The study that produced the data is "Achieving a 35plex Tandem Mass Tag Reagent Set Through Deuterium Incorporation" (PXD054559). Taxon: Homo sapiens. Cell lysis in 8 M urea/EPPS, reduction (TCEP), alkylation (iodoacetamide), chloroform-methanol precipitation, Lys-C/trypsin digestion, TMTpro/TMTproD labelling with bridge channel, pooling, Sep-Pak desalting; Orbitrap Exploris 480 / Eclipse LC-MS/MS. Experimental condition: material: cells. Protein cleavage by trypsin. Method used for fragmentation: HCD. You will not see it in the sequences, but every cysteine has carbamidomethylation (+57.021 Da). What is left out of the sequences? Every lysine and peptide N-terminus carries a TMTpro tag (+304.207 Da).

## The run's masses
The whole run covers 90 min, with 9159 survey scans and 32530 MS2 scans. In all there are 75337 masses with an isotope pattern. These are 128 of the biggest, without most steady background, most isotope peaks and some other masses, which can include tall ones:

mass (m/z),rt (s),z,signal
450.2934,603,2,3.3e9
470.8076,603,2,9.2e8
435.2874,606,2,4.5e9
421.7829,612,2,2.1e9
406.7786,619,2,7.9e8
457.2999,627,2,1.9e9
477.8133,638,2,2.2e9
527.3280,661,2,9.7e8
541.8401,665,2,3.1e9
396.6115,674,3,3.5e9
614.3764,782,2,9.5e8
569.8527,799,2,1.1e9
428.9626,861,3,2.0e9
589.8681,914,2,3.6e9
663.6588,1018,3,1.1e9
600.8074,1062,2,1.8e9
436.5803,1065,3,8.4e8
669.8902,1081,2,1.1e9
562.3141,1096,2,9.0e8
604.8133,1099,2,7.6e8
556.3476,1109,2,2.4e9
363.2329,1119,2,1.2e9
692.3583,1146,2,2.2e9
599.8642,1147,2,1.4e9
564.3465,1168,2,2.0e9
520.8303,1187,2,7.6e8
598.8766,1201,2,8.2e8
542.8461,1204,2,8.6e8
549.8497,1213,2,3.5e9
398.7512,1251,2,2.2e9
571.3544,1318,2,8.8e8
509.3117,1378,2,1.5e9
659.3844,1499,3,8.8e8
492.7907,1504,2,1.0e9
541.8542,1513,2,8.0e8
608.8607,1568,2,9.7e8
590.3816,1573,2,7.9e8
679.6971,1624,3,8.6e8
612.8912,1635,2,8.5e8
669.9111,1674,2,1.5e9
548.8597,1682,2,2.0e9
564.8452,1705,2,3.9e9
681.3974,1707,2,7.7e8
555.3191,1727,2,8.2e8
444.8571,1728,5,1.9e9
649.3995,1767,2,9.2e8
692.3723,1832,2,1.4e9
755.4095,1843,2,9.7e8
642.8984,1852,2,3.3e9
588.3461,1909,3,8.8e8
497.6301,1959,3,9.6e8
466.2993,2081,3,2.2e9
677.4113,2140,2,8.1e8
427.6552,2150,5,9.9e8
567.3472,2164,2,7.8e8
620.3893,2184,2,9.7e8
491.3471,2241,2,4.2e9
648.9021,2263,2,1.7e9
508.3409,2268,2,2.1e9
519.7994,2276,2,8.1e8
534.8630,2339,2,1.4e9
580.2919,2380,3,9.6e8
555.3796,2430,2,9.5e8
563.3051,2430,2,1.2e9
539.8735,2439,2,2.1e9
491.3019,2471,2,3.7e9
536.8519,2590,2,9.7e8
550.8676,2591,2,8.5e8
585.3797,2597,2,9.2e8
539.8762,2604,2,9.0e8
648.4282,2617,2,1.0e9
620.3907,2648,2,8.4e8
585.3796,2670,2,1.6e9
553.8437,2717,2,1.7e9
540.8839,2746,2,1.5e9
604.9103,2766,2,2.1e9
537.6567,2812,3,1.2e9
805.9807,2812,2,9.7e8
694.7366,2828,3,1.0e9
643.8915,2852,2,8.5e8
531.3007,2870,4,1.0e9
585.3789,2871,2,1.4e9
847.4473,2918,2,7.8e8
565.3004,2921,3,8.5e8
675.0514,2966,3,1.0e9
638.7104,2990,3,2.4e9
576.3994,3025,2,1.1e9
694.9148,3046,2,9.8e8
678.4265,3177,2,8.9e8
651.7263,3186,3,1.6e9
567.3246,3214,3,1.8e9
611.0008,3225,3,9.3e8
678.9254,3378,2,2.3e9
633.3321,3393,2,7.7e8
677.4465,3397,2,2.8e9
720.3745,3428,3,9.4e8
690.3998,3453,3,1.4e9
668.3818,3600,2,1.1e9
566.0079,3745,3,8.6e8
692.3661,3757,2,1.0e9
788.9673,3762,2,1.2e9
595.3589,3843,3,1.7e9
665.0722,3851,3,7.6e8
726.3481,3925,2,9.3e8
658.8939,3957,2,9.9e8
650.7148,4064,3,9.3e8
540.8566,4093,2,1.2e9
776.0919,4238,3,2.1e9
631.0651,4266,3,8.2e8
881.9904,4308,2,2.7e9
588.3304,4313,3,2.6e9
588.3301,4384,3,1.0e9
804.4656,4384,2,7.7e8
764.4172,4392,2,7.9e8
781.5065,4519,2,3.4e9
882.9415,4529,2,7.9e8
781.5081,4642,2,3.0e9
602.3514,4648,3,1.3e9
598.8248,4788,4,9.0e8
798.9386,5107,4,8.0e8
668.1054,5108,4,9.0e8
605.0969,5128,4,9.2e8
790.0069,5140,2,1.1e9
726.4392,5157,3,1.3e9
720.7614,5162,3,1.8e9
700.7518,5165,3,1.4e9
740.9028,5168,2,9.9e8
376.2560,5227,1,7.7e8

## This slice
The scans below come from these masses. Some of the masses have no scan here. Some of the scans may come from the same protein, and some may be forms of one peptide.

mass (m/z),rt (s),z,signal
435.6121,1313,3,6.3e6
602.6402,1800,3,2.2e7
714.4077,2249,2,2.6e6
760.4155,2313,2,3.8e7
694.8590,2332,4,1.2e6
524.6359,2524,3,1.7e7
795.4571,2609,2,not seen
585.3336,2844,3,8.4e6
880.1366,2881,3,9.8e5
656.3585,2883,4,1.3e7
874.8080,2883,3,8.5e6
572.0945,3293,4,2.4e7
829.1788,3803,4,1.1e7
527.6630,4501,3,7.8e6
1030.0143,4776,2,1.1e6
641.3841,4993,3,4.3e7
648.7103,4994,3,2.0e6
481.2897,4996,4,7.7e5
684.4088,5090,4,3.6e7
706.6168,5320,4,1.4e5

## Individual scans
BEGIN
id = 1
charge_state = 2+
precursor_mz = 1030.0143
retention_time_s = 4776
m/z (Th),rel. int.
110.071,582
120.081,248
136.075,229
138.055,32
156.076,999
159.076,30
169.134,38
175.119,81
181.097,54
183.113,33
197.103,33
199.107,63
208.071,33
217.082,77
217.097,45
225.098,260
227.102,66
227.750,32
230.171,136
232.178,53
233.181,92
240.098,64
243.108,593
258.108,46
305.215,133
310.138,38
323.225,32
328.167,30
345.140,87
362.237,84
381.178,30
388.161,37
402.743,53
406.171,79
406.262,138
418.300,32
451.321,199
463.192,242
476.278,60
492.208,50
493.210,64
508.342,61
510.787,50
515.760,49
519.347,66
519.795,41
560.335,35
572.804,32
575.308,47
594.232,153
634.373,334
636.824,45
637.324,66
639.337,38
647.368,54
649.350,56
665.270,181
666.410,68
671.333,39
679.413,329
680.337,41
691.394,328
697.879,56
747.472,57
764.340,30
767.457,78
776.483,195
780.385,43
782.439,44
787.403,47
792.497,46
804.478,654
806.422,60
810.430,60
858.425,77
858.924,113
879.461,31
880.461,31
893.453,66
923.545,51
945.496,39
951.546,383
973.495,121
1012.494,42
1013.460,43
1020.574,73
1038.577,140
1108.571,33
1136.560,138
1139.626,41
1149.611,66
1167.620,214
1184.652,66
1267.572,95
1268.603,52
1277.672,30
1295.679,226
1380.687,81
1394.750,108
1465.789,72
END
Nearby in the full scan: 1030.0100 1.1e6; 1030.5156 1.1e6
Proposed peptide: TLDGIFSEQVAMGYSH
Chance of being right: 99%
Could also be: none in contention
Marked peaks: 110.07 = imm. H; 120.08 = imm. F; 136.08 = imm. Y; 156.08 = y1; 217.08 = int. SE; 225.10 = y2-H2O; 240.10 = int. EQ-H2O; 243.11 = y2; 258.11 = int. EQ; 305.22 = cleaved tag; 345.14 = int. SEQ; 388.16 = y3-H2O; 406.17 = y3; 406.26 = b1; 463.19 = y4; 492.21 = int. FSEQ; 519.35 = b2; 594.23 = y5; 634.37 = b3; 665.27 = y6; 691.39 = b4; 764.34 = y7; 776.48 = a5; 804.48 = b5; 951.55 = b6; 1020.57 = b7-H2O; 1038.58 = b7; 1139.63 = a8; 1149.61 = b8-H2O; 1167.62 = b8; 1277.67 = b9-H2O; 1295.68 = b9; 1394.75 = b10; 1465.79 = b11

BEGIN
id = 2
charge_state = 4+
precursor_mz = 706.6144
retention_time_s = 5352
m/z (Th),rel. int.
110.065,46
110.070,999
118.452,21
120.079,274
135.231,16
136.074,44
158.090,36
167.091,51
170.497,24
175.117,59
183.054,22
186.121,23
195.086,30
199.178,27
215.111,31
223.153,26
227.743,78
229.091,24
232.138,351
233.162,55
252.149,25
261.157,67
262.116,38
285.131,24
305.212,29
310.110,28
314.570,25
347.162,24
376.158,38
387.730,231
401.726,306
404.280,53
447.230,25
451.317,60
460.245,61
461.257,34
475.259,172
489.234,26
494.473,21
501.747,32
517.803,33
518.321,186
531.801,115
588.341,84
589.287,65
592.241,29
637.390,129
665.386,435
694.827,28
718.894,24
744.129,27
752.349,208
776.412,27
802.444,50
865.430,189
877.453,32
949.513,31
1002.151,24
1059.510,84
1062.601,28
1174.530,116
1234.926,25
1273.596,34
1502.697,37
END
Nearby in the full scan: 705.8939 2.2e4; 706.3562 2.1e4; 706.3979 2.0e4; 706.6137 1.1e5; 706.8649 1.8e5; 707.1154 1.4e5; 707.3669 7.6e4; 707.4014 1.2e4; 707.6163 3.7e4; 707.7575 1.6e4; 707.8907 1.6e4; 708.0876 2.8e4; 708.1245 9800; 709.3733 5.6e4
Proposed peptide: VNFHFILFNNVDGHLYELDGR
Chance of being right: 90%
Could also be: none in contention
Marked peaks: 110.07 = imm. H; 120.08 = imm. F; 136.07 = imm. Y; 158.09 = y1-NH3; 167.09 = int. GH-CO; 175.12 = y1; 195.09 = int. GH; 215.11 = y2-NH3; 229.09 = int. NN; 232.14 = y2; 233.16 = int. FI-CO; 261.16 = int. FI; 262.12 = int. NF; 285.13 = int. FH; 305.21 = cleaved tag; 310.11 = int. DGH; 347.16 = y3; 376.16 = int. FNN; 401.73 = b4²⁺; 404.28 = b1; 460.25 = y4; 475.26 = b5²⁺; 501.75 = y8²⁺; 518.32 = b2; 531.80 = b6²⁺; 588.34 = b7²⁺; 589.29 = y5; 637.39 = a3; 665.39 = b3; 718.89 = b9²⁺; 752.35 = y6; 802.44 = b4; 865.43 = y7; 949.51 = b5; 1059.51 = y9; 1062.60 = b6; 1174.53 = y10; 1273.60 = y11

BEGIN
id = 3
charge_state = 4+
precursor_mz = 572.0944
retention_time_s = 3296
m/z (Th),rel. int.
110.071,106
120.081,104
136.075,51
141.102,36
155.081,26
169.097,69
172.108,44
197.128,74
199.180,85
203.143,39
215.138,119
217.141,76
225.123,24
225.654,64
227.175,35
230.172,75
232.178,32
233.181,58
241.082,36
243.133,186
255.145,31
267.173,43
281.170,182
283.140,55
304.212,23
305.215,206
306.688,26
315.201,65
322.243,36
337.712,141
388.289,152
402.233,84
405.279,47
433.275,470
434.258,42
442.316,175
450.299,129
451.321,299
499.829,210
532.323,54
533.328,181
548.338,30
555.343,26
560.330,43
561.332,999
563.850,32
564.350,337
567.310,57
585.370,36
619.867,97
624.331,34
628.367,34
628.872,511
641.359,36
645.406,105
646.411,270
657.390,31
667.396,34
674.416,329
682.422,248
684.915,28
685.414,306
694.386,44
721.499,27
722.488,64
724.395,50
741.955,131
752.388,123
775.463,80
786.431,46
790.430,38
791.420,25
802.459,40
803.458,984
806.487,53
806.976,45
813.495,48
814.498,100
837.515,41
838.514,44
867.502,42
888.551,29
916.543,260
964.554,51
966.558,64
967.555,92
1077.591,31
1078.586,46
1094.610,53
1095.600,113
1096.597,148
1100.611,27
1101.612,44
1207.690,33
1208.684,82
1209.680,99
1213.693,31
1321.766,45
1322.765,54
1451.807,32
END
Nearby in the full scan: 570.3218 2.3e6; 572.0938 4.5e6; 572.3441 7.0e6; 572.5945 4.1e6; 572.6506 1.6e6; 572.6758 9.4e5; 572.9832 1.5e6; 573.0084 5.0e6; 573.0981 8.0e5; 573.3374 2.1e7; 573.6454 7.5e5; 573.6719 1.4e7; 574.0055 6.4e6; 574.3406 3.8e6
Proposed peptide: QQLELLEEDKK
Chance of being right: 99%
Could also be: none in contention
Marked peaks: 199.18 = int. LL-CO; 215.14 = int. LE-CO; 225.12 = int. LE-H2O; 227.18 = int. LL; 243.13 = int. LE; 305.22 = cleaved tag; 405.28 = a1; 433.28 = b1; 442.32 = y2²⁺; 451.32 = y1; 499.83 = y3²⁺; 548.34 = int. DK; 555.34 = y4-H2O²⁺; 561.33 = b2; 564.35 = y4²⁺; 619.87 = y5-H2O²⁺; 628.87 = y5²⁺; 657.39 = b3-NH3; 674.42 = b3; 685.41 = y6²⁺; 741.96 = y7²⁺; 775.46 = a4; 786.43 = b4-NH3; 803.46 = b4; 888.55 = a5; 916.54 = b5

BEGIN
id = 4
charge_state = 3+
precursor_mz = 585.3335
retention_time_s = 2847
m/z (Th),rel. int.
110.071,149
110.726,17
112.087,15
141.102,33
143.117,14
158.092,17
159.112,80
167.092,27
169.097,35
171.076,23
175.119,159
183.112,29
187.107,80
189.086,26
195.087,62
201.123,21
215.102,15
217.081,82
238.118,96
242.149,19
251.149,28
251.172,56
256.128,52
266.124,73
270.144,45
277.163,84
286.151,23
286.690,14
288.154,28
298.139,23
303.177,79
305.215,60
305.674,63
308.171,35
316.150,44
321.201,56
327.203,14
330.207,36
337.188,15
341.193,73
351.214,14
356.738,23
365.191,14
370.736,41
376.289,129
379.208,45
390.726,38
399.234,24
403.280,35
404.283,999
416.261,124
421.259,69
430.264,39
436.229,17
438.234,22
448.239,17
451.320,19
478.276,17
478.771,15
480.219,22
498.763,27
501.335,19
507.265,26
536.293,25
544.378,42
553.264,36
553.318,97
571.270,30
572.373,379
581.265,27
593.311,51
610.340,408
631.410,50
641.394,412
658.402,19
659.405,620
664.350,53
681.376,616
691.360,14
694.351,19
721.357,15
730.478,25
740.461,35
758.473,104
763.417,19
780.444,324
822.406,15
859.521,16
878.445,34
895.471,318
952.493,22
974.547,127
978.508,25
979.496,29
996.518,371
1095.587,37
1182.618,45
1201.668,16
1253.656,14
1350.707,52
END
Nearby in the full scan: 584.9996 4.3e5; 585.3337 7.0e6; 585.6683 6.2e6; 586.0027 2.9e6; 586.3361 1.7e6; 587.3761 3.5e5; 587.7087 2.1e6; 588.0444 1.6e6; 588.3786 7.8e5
Proposed peptide: VPASVTDVAGHLQR
Chance of being right: 99%
Could also be: none in contention
Marked peaks: 110.07 = imm. H; 112.09 = imm. R-NH3; 141.10 = int. PA-CO; 158.09 = y1-NH3; 159.11 = int. SV-CO; 167.09 = int. GH-CO; 169.10 = int. PA; 175.12 = y1; 183.11 = int. VT-H2O; 187.11 = int. SV; 189.09 = int. TD-CO; 195.09 = int. GH; 201.12 = int. VT; 215.10 = int. DV; 217.08 = int. TD; 238.12 = int. PAS-H2O; 242.15 = int. LQ; 251.15 = int. HL; 256.13 = int. PAS; 266.12 = int. AGH; 270.14 = int. SVT-H2O; 277.16 = y4²⁺; 286.15 = y2-NH3; 288.15 = int. SVT; 298.14 = int. VTD-H2O; 303.18 = y2; 305.22 = cleaved tag; 305.67 = y5²⁺; 308.17 = int. GHL; 316.15 = int. VTD; 341.19 = y6²⁺; 365.19 = int. VAGH; 376.29 = a1; 379.21 = int. HLQ; 390.73 = y7²⁺; 399.23 = y3-NH3; 404.28 = b1; 416.26 = y3; 436.23 = int. GHLQ; 448.24 = y8²⁺; 498.76 = y9²⁺; 501.34 = b2; 536.29 = y4-NH3; 544.38 = a3; 553.32 = y4; 571.27 = int. PASVTD; 572.37 = b3; 593.31 = y5-NH3; 610.34 = y5; 631.41 = a4; 641.39 = b4-H2O; 659.41 = b4; 664.35 = y6-NH3; 681.38 = y6; 730.48 = a5; 740.46 = b5-H2O; 758.47 = b5; 763.42 = y7-NH3; 780.44 = y7; 859.52 = b6; 878.45 = y8-NH3; 895.47 = y8; 974.55 = b7; 978.51 = y9-H2O; 979.50 = y9-NH3; 996.52 = y9; 1095.59 = y10; 1182.62 = y11; 1201.67 = b10; 1253.66 = y12; 1350.71 = y13

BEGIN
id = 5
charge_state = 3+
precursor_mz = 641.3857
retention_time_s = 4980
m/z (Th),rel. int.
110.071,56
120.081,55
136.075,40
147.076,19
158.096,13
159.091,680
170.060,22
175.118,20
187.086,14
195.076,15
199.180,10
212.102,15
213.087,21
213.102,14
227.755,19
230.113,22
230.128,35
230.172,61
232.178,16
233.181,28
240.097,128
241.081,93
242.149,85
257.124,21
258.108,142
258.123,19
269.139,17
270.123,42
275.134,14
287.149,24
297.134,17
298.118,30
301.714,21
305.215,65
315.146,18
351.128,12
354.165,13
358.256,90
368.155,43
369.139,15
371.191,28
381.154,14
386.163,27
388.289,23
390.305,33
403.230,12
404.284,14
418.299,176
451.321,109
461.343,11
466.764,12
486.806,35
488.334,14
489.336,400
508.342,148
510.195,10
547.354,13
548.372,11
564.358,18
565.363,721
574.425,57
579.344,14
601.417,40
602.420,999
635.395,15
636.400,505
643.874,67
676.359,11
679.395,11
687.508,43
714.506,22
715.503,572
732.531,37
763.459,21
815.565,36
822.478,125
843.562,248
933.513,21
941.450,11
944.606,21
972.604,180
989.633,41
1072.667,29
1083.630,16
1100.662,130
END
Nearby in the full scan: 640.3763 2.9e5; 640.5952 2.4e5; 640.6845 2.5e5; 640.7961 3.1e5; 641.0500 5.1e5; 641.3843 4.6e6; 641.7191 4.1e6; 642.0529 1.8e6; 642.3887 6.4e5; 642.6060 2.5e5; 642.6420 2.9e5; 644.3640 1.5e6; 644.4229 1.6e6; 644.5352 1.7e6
Proposed peptide: LALLQEQWAGGK
Chance of being right: 99%
Could also be: none in contention
Marked peaks: 159.09 = imm. W; 230.11 = int. QE-CO; 230.13 = int. WA-CO; 240.10 = int. QE-H2O; 242.15 = int. LQ; 258.11 = int. QE; 258.12 = int. WA; 287.15 = int. QW-CO; 305.22 = cleaved tag; 315.15 = int. QW; 371.19 = int. LQE; 390.31 = a1; 403.23 = y5-NH3²⁺; 418.30 = b1; 451.32 = y1; 461.34 = a2; 489.34 = b2; 508.34 = y2; 547.35 = y3-H2O; 565.36 = y3; 574.43 = a3; 602.42 = b3; 636.40 = y4; 687.51 = a4; 715.50 = b4; 815.57 = a5; 822.48 = y5; 843.56 = b5; 933.51 = y6-NH3; 944.61 = a6; 972.60 = b6; 1072.67 = a7; 1083.63 = b7-NH3; 1100.66 = b7

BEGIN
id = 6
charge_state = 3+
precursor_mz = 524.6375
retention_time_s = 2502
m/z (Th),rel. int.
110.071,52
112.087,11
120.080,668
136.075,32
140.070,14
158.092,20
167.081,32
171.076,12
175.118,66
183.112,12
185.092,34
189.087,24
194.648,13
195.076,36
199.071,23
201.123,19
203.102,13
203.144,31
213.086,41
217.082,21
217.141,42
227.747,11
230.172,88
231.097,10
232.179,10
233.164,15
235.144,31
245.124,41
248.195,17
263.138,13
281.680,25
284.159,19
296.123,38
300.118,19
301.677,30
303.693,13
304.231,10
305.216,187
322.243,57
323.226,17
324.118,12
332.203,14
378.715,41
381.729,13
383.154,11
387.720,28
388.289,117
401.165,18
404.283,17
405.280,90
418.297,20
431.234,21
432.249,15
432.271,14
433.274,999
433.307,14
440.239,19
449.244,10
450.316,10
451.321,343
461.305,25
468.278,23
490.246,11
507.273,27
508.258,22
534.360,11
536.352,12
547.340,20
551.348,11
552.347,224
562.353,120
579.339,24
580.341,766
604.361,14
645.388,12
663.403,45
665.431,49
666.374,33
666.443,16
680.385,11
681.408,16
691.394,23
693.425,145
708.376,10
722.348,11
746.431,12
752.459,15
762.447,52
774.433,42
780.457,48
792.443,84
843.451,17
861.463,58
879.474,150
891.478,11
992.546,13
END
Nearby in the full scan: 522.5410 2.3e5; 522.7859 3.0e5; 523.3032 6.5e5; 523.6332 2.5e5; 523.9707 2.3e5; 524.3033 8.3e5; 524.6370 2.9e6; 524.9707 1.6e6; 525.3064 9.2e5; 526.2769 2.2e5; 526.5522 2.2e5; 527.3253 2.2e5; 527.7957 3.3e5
Proposed peptide: no confident match

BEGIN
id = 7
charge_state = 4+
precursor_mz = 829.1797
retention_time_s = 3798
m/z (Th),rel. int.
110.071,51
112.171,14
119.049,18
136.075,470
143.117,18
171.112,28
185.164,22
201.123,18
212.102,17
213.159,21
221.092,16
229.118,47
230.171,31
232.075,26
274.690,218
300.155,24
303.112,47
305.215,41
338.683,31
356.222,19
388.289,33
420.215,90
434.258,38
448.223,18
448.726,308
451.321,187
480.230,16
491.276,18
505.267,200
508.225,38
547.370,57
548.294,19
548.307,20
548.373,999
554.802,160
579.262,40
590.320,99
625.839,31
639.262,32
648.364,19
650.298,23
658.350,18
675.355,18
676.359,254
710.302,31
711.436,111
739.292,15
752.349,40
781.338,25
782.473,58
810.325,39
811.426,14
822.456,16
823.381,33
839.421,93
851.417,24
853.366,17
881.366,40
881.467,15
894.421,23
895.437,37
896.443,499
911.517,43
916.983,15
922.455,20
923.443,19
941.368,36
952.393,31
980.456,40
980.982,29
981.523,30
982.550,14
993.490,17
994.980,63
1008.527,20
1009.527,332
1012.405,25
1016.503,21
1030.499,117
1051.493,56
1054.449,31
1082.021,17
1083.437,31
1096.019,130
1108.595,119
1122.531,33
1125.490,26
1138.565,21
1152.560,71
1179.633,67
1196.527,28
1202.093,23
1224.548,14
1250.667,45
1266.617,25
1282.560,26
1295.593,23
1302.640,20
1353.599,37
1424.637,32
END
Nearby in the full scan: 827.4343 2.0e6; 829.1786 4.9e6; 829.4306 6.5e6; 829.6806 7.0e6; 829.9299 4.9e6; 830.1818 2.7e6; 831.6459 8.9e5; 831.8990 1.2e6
Proposed peptide: EGGQYGLVAACAAGGQGHAMIVEAYPK
Chance of being right: 99%
Could also be: none in contention
Marked peaks: 110.07 = imm. H; 136.08 = imm. Y; 143.12 = int. GL-CO; 171.11 = int. GL; 185.16 = int. LV-CO; 201.12 = int. VE-CO; 213.16 = int. LV; 221.09 = int. YG; 229.12 = int. VE; 232.08 = int. AC; 274.69 = y2²⁺; 300.16 = int. VEA; 303.11 = int. AAC; 305.22 = cleaved tag; 356.22 = y3²⁺; 434.26 = b1; 451.32 = y1; 491.28 = b2; 548.29 = b3; 548.37 = y2; 648.36 = a4; 658.35 = b4-H2O; 676.36 = b4; 711.44 = y3; 782.47 = y4; 811.43 = a5; 839.42 = b5; 881.47 = y14²⁺; 896.44 = b6; 911.52 = y5; 916.98 = y15²⁺; 994.98 = b18²⁺; 1009.53 = b7; 1030.50 = b19²⁺; 1096.02 = b20²⁺; 1108.60 = b8; 1152.56 = b21²⁺; 1179.63 = b9; 1202.09 = b22²⁺; 1250.67 = b10; 1266.62 = b23²⁺

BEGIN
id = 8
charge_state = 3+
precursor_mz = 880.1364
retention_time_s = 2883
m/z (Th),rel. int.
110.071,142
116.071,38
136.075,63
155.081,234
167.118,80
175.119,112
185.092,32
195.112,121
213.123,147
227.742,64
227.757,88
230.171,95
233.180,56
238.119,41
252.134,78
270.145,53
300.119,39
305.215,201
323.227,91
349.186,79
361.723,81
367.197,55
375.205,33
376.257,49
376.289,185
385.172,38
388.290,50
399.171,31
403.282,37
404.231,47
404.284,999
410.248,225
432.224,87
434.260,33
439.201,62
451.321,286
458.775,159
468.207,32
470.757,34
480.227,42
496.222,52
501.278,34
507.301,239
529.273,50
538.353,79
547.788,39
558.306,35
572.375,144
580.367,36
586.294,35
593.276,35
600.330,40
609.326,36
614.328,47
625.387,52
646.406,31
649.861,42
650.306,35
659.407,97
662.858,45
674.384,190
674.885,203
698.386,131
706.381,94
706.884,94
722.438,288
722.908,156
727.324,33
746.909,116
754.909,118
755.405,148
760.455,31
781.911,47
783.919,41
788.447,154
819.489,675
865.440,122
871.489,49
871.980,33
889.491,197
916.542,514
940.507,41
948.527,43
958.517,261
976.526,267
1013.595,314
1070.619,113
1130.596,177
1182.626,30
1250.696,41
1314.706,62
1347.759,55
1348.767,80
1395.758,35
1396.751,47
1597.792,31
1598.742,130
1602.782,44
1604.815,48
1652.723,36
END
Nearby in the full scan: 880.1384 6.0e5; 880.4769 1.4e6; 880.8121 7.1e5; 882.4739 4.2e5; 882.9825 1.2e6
Proposed peptide: VPASETSPGPPPM[Oxidation]GPPPPSSK
Chance of being right: 99%
Could also be: none in contention
Marked peaks: 155.08 = int. PG; 167.12 = int. PP-CO; 185.09 = int. SP; 195.11 = int. PP; 252.13 = int. PGP; 305.22 = cleaved tag; 349.19 = int. PGPP; 361.72 = y4²⁺; 376.29 = a1; 385.17 = int. PASE; 399.17 = int. PPM[Oxidation]G; 404.28 = b1; 410.25 = y5²⁺; 439.20 = int. PPPM[Oxidation]; 451.32 = y1; 458.78 = y6²⁺; 496.22 = int. PPPM[Oxidation]G; 507.30 = y7²⁺; 538.35 = y2; 572.38 = b3; 593.28 = int. PGPPPM[Oxidation]; 600.33 = y9-H2O²⁺; 609.33 = y9²⁺; 625.39 = y3; 659.41 = b4; 674.38 = y11-CH4SO²⁺; 674.89 = y11-CH4SO²⁺+i; 706.38 = y11²⁺; 706.88 = y11²⁺+i; 722.44 = y4; 722.91 = y12-CH4SO²⁺; 754.91 = y12²⁺; 755.41 = y12²⁺+i; 760.46 = a5; 788.45 = b5; 819.49 = y5; 871.49 = b6-H2O; 889.49 = b6; 916.54 = y6; 948.53 = a7; 958.52 = b7-H2O; 976.53 = b7; 1013.60 = y7; 1070.62 = y8; 1130.60 = b9; 1314.71 = y10; 1347.76 = y11-CH4SO; 1348.77 = y11-CH4SO+i

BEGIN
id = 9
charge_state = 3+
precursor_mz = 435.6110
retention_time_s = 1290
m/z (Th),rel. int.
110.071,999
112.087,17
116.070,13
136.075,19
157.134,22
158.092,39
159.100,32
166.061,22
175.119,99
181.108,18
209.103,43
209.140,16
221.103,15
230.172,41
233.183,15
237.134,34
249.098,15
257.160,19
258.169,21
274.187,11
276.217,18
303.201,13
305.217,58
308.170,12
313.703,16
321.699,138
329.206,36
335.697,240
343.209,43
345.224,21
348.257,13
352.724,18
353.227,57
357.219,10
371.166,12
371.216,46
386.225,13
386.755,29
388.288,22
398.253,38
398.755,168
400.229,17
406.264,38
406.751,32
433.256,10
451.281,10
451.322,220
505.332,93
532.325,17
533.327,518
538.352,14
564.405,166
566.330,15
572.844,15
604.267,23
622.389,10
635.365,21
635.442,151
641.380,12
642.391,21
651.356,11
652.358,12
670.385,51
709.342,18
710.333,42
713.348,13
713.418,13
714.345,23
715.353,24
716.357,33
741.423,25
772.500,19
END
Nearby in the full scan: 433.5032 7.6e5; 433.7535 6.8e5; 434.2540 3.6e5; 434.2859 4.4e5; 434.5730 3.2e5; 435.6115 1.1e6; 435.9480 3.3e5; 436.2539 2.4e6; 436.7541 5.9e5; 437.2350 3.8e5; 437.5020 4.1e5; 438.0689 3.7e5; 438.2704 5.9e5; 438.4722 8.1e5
Proposed peptide: no peptide assigned

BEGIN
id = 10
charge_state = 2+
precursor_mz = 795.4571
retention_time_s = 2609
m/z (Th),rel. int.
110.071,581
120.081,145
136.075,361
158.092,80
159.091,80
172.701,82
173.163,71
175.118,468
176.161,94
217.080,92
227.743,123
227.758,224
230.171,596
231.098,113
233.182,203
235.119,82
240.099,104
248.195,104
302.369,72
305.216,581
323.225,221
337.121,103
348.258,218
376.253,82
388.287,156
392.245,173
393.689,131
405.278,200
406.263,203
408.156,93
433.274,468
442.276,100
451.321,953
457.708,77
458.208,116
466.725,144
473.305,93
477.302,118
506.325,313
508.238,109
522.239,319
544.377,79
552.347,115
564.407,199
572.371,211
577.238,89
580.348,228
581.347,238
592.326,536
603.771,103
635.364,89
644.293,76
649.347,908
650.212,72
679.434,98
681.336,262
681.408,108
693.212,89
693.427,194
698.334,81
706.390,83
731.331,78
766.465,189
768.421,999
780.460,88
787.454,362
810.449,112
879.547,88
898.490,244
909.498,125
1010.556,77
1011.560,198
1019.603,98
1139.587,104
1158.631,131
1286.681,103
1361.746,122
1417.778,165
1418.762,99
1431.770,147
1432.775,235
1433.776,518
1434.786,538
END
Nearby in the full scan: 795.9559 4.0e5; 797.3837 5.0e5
Proposed peptide: QFLSETEK
Chance of being right: 99%
Could also be: none in contention
Marked peaks: 120.08 = imm. F; 305.22 = cleaved tag; 405.28 = a1; 433.27 = b1; 451.32 = y1; 552.35 = a2; 580.35 = b2; 681.41 = y3; 693.43 = b3; 780.46 = b4; 810.45 = y4; 909.50 = b5; 1010.56 = b6; 1139.59 = b7

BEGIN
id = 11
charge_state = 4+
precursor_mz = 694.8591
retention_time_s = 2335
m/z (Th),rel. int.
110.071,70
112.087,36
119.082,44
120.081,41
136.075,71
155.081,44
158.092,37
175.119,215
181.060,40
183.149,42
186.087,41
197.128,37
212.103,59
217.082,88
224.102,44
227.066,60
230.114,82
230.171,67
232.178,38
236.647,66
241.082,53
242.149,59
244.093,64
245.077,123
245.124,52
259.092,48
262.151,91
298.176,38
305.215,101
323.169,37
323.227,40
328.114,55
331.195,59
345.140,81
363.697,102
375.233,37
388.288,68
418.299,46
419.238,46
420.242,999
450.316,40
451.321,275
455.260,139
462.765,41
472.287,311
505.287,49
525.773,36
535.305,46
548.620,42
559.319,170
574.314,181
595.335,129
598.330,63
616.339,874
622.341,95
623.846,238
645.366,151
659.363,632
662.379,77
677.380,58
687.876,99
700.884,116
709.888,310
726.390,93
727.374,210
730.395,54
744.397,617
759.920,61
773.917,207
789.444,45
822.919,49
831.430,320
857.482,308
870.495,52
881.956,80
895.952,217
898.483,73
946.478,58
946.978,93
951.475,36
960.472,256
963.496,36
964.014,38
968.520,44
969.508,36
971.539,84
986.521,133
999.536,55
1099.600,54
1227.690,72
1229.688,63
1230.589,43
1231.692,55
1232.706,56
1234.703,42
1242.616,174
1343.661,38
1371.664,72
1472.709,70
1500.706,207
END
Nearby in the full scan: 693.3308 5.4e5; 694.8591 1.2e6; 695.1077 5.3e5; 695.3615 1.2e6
Proposed peptide: DPGPPRPPAGATQDEELQGSPLSR
Chance of being right: 99%
Could also be: none in contention
Marked peaks: 112.09 = imm. R-NH3; 155.08 = int. PG; 158.09 = y1-NH3; 175.12 = y1; 186.09 = int. QG; 212.10 = int. TQ-H2O; 217.08 = int. DE-CO; 227.07 = int. DE-H2O; 230.11 = int. TQ; 236.65 = y4²⁺; 241.08 = int. EE-H2O; 242.15 = int. LQ; 244.09 = int. QD; 245.08 = int. DE; 245.12 = y2-NH3; 259.09 = int. EE; 262.15 = y2; 298.18 = int. SPL; 305.22 = cleaved tag; 323.17 = int. PPAG; 345.14 = int. TQD; 363.70 = y7-H2O²⁺; 375.23 = y3; 420.24 = b1; 455.26 = y4-NH3; 462.77 = b6²⁺; 472.29 = y4; 505.29 = int. PGPPR; 559.32 = y5; 574.31 = b3; 595.34 = b9²⁺; 598.33 = y6-H2O; 616.34 = y6; 623.85 = b10²⁺; 659.36 = b11²⁺; 700.88 = b12-H2O²⁺; 709.89 = b12²⁺; 726.39 = y7-H2O; 727.37 = y7-NH3; 744.40 = y7; 773.92 = b13²⁺; 822.92 = b14-NH3²⁺; 831.43 = b14²⁺; 857.48 = y8; 895.95 = b15²⁺; 951.48 = b16-H2O²⁺; 960.47 = b16²⁺; 968.52 = y9-H2O; 986.52 = y9; 1230.59 = y11

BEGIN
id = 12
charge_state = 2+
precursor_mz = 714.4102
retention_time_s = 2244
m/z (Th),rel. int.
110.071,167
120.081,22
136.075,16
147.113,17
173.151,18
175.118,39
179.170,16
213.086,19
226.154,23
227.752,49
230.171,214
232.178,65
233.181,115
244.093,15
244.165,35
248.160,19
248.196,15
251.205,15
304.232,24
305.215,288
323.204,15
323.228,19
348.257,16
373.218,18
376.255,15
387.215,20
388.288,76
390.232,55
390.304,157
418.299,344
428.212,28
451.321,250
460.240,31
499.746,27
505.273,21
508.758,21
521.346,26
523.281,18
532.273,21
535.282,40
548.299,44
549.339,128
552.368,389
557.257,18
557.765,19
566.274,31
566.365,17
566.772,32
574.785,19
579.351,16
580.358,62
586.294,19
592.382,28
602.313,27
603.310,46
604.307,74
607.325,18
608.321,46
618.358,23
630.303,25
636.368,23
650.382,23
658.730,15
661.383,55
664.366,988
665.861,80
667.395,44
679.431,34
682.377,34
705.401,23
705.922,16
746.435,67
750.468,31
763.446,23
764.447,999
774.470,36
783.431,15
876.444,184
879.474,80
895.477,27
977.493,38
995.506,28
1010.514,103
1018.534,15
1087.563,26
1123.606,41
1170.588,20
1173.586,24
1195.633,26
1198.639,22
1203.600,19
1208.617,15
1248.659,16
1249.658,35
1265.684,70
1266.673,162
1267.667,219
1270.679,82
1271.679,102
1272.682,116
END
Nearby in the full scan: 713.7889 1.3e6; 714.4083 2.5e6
Proposed peptide: LMDPDTK
Chance of being right: 99%
Could also be: none in contention
Marked peaks: 213.09 = int. DP; 305.22 = cleaved tag; 390.30 = a1; 418.30 = b1; 451.32 = y1; 521.35 = a2; 549.34 = b2; 552.37 = y2; 636.37 = a3; 664.37 = b3; 667.40 = y3; 705.40 = precursor-H2O²⁺; 746.44 = y4-H2O; 764.45 = y4; 876.44 = b5; 879.47 = y5; 977.49 = b6; 1010.51 = y6

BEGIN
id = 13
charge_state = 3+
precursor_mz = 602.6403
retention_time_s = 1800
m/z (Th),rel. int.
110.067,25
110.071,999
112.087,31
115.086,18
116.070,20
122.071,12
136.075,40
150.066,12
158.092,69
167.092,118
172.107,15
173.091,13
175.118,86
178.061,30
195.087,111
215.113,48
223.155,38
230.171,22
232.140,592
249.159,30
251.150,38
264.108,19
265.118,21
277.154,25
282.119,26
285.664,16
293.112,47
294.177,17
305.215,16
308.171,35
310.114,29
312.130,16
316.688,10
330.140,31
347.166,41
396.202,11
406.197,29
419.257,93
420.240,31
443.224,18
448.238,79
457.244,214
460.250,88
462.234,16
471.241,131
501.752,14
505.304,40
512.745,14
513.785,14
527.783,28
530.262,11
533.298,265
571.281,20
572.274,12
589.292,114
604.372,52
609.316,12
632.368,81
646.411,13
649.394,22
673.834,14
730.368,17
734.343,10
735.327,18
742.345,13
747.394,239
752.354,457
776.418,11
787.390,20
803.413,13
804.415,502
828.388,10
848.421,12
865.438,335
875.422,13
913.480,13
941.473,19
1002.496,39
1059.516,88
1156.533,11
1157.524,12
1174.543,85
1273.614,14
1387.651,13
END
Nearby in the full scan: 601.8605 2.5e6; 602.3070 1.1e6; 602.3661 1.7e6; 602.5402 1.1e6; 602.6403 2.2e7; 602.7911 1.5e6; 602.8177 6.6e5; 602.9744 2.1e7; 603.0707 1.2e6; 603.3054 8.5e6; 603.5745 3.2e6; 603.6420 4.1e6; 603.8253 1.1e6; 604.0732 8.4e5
Compared with scan 2, the neutral mass is about 1017.53 Da lighter. Shared peaks include scan 2's y4, y5, y6, y7, y8²⁺, y9, y10 and y11.
Proposed peptide: NNVDGHLYELDGR
Chance of being right: 99%
Could also be: none in contention
Marked peaks: 110.07 = imm. H; 112.09 = imm. R-NH3; 136.08 = imm. Y; 158.09 = y1-NH3; 167.09 = int. GH-CO; 175.12 = y1; 195.09 = int. GH; 215.11 = y2-NH3; 223.16 = int. HL-CO; 232.14 = y2; 249.16 = int. LY-CO; 251.15 = int. HL; 265.12 = int. YE-CO; 277.15 = int. LY; 293.11 = int. YE; 305.22 = cleaved tag; 308.17 = int. GHL; 310.11 = int. DGH; 330.14 = y3-NH3; 347.17 = y3; 406.20 = int. LYE; 419.26 = b1; 443.22 = y4-NH3; 460.25 = y4; 462.23 = b6-H2O²⁺; 471.24 = b6²⁺; 501.75 = y8²⁺; 505.30 = a2; 527.78 = b7²⁺; 530.26 = y9²⁺; 533.30 = b2; 571.28 = y5-H2O; 589.29 = y5; 604.37 = a3; 609.32 = b8²⁺; 632.37 = b3; 673.83 = b9²⁺; 734.34 = y6-H2O; 735.33 = y6-NH3; 747.39 = b4; 752.35 = y6; 776.42 = a5; 787.39 = b5-NH3; 804.42 = b5; 865.44 = y7; 913.48 = a6; 941.47 = b6; 1002.50 = y8; 1059.52 = y9; 1156.53 = y10-H2O; 1157.52 = y10-NH3; 1174.54 = y10; 1273.61 = y11; 1387.65 = y12

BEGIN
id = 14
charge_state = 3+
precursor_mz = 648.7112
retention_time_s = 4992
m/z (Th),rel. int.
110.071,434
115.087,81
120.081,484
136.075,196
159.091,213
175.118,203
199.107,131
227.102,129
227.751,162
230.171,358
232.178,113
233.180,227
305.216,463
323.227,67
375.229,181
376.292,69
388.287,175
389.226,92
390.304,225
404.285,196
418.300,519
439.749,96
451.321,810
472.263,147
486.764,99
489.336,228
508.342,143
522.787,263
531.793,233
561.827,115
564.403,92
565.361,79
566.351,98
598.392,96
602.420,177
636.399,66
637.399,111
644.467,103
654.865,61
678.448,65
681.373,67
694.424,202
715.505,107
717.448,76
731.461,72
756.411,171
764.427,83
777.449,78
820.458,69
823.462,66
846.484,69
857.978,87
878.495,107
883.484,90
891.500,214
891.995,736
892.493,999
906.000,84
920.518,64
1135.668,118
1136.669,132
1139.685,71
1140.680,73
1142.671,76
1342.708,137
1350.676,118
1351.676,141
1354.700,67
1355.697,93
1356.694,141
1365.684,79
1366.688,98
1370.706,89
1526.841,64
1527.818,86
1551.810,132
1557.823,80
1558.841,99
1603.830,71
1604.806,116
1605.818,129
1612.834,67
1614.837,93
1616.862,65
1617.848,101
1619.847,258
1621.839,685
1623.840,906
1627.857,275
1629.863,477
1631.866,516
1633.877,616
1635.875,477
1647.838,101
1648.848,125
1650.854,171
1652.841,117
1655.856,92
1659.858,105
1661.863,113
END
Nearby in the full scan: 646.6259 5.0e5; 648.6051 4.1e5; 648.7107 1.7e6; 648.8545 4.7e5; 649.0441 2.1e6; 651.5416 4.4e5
Proposed peptide: LALLQEQWAGGK + a sodium ion in place of a proton (+21.982 Da) (site open)
Chance of being right: 40%
Could also be: none in contention
Marked peaks: 159.09 = imm. W; 305.22 = cleaved tag; 390.30 = a1; 418.30 = b1; 451.32 = y1; 489.34 = b2; 508.34 = y2; 565.36 = y3; 602.42 = b3; 636.40 = y4; 715.51 = b4; 1342.71 = y9; 1526.84 = y11

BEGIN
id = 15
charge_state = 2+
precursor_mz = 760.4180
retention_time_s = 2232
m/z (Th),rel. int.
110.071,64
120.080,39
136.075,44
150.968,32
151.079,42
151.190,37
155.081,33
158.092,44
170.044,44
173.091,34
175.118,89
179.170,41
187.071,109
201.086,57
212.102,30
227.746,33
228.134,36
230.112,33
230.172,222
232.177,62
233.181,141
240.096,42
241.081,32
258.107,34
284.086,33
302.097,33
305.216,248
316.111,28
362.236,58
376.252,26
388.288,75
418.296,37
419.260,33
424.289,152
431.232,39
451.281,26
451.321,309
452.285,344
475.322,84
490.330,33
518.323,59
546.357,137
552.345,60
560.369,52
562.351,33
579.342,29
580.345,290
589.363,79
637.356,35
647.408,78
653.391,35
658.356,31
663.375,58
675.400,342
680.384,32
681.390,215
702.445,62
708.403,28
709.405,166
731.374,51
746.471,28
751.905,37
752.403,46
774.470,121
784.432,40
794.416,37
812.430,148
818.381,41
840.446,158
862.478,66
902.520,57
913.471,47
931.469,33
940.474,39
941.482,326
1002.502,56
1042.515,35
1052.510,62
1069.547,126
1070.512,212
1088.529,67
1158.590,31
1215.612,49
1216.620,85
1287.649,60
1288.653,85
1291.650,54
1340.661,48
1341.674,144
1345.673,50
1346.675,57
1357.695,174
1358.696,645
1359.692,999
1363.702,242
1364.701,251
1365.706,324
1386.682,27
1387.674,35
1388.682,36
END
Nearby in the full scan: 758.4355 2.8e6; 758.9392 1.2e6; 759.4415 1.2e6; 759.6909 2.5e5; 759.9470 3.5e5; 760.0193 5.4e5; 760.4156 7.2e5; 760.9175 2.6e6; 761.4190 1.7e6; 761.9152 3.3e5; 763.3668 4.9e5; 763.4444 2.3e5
Proposed peptide: GGVALCLNAQGR
Chance of being right: 90%
Could also be: none in contention
Marked peaks: 158.09 = y1-NH3; 175.12 = y1; 362.24 = b1; 419.26 = b2; 431.23 = y4; 490.33 = a3; 518.32 = b3; 589.36 = b4; 658.36 = y6; 702.45 = b5; 751.91 = precursor-NH3²⁺; 752.40 = precursor-NH3²⁺+i; 818.38 = y7; 862.48 = b6; 931.47 = y8; 1002.50 = y9; 1158.59 = y11

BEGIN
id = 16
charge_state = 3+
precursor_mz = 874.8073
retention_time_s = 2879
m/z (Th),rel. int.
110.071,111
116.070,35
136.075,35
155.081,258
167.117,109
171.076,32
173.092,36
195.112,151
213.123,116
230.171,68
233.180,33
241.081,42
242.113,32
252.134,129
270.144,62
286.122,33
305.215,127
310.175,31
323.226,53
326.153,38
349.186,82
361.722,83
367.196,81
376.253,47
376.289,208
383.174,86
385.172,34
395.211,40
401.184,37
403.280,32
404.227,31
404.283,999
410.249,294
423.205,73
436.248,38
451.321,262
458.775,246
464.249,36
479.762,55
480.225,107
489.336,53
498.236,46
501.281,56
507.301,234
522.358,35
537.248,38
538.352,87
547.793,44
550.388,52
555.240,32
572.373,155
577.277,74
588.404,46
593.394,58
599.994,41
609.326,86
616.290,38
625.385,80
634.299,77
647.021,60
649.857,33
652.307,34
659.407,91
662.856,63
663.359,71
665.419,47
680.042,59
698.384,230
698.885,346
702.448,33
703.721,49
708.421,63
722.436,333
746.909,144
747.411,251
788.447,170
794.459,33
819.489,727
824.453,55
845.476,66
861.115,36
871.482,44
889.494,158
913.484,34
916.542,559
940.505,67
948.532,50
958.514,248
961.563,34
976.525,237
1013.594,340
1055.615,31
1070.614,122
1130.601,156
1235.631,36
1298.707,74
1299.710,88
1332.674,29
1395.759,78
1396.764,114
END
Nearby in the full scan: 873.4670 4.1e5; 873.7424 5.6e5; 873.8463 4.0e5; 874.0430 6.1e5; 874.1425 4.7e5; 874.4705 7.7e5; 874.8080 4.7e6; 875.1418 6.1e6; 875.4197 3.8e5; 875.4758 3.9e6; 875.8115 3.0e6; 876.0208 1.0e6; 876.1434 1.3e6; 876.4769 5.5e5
Against scan 8, this peptide measures about 15.99 Da lighter. Recurring here: that scan's y4²⁺, y5, y5²⁺, y6, y6²⁺, y7, y7²⁺ and y8. Shifted by that mass, divided by the ion's charge: scan 8's y10 to 1298.71, y11²⁺ to 698.38, y12²⁺ to 746.91.
Proposed peptide: VPASETSPGPPPMGPPPPSSK
Chance of being right: 99%
Could also be: none in contention
Marked peaks: 155.08 = int. PG; 167.12 = int. PP-CO; 195.11 = int. PP; 242.11 = int. SPG; 252.13 = int. PGP; 286.12 = int. PMG; 305.22 = cleaved tag; 326.15 = int. PPM; 349.19 = int. PGPP; 361.72 = y4²⁺; 376.29 = a1; 383.17 = int. PPMG; 385.17 = int. PASE; 404.28 = b1; 410.25 = y5²⁺; 423.21 = int. PPPM; 451.32 = y1; 458.78 = y6²⁺; 480.23 = int. PPPMG; 507.30 = y7²⁺; 538.35 = y2; 572.37 = b3; 577.28 = int. PGPPPM; 625.39 = y3; 649.86 = y10²⁺; 659.41 = b4; 698.38 = y11²⁺; 698.89 = y11²⁺+i; 722.44 = y4; 746.91 = y12²⁺; 747.41 = y12²⁺+i; 788.45 = b5; 819.49 = y5; 871.48 = b6-H2O; 889.49 = b6; 916.54 = y6; 948.53 = a7; 958.51 = b7-H2O; 976.53 = b7; 1013.59 = y7; 1070.61 = y8; 1130.60 = b9; 1298.71 = y10; 1299.71 = y10+i; 1395.76 = y11; 1396.76 = y11+i

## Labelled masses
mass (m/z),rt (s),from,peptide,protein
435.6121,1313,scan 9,unlabelled,-
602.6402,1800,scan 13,NNVDGHLYELDGR,UCHL1
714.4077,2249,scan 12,LMDPDTK,ARPC3
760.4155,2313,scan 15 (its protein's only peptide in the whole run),GGVALCLNAQGR,ESRP2 (rests on one peptide)
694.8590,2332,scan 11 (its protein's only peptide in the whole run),DPGPPRPPAGATQDEELQGSPLSR,PLEKHG4 (rests on one peptide)
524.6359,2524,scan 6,unlabelled,-
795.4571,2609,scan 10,QFLSETEK,UCHL1
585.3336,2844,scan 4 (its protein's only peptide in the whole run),VPASVTDVAGHLQR,LRRC8E (rests on one peptide)
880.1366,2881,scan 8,VPASETSPGPPPM[Oxidation]GPPPPSSK,SRA1
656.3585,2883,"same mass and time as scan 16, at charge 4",VPASETSPGPPPMGPPPPSSK,SRA1
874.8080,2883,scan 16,VPASETSPGPPPMGPPPPSSK,SRA1
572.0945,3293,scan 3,QQLELLEEDKK,SHTN1
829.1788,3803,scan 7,EGGQYGLVAACAAGGQGHAMIVEAYPK,HADHB
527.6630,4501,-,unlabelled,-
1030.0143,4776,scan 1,TLDGIFSEQVAMGYSH,RCC2
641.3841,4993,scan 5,LALLQEQWAGGK,SRA1
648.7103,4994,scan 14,"LALLQEQWAGGK plus a sodium ion in place of a proton (+21.982 Da), site not determined (only a guess)","SRA1, if the peptide is right"
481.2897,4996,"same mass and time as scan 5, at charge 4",LALLQEQWAGGK,SRA1
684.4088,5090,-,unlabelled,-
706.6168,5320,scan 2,VNFHFILFNNVDGHLYELDGR,UCHL1

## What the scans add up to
- Scans 2, 10 and 13: 3 peptides of Ubiquitin carboxyl-terminal hydrolase isozyme L1 (UCHL1, P09936). These scans cover residues 116-123 and 158-178 of its 223 residues.
- Scans 5, 8 and 16: 2 peptides of Steroid receptor RNA activator 1 (SRA1, Q9HD15). These scans cover residues 51-71 and 129-140 of its 224 residues. Scan 14 may belong here too.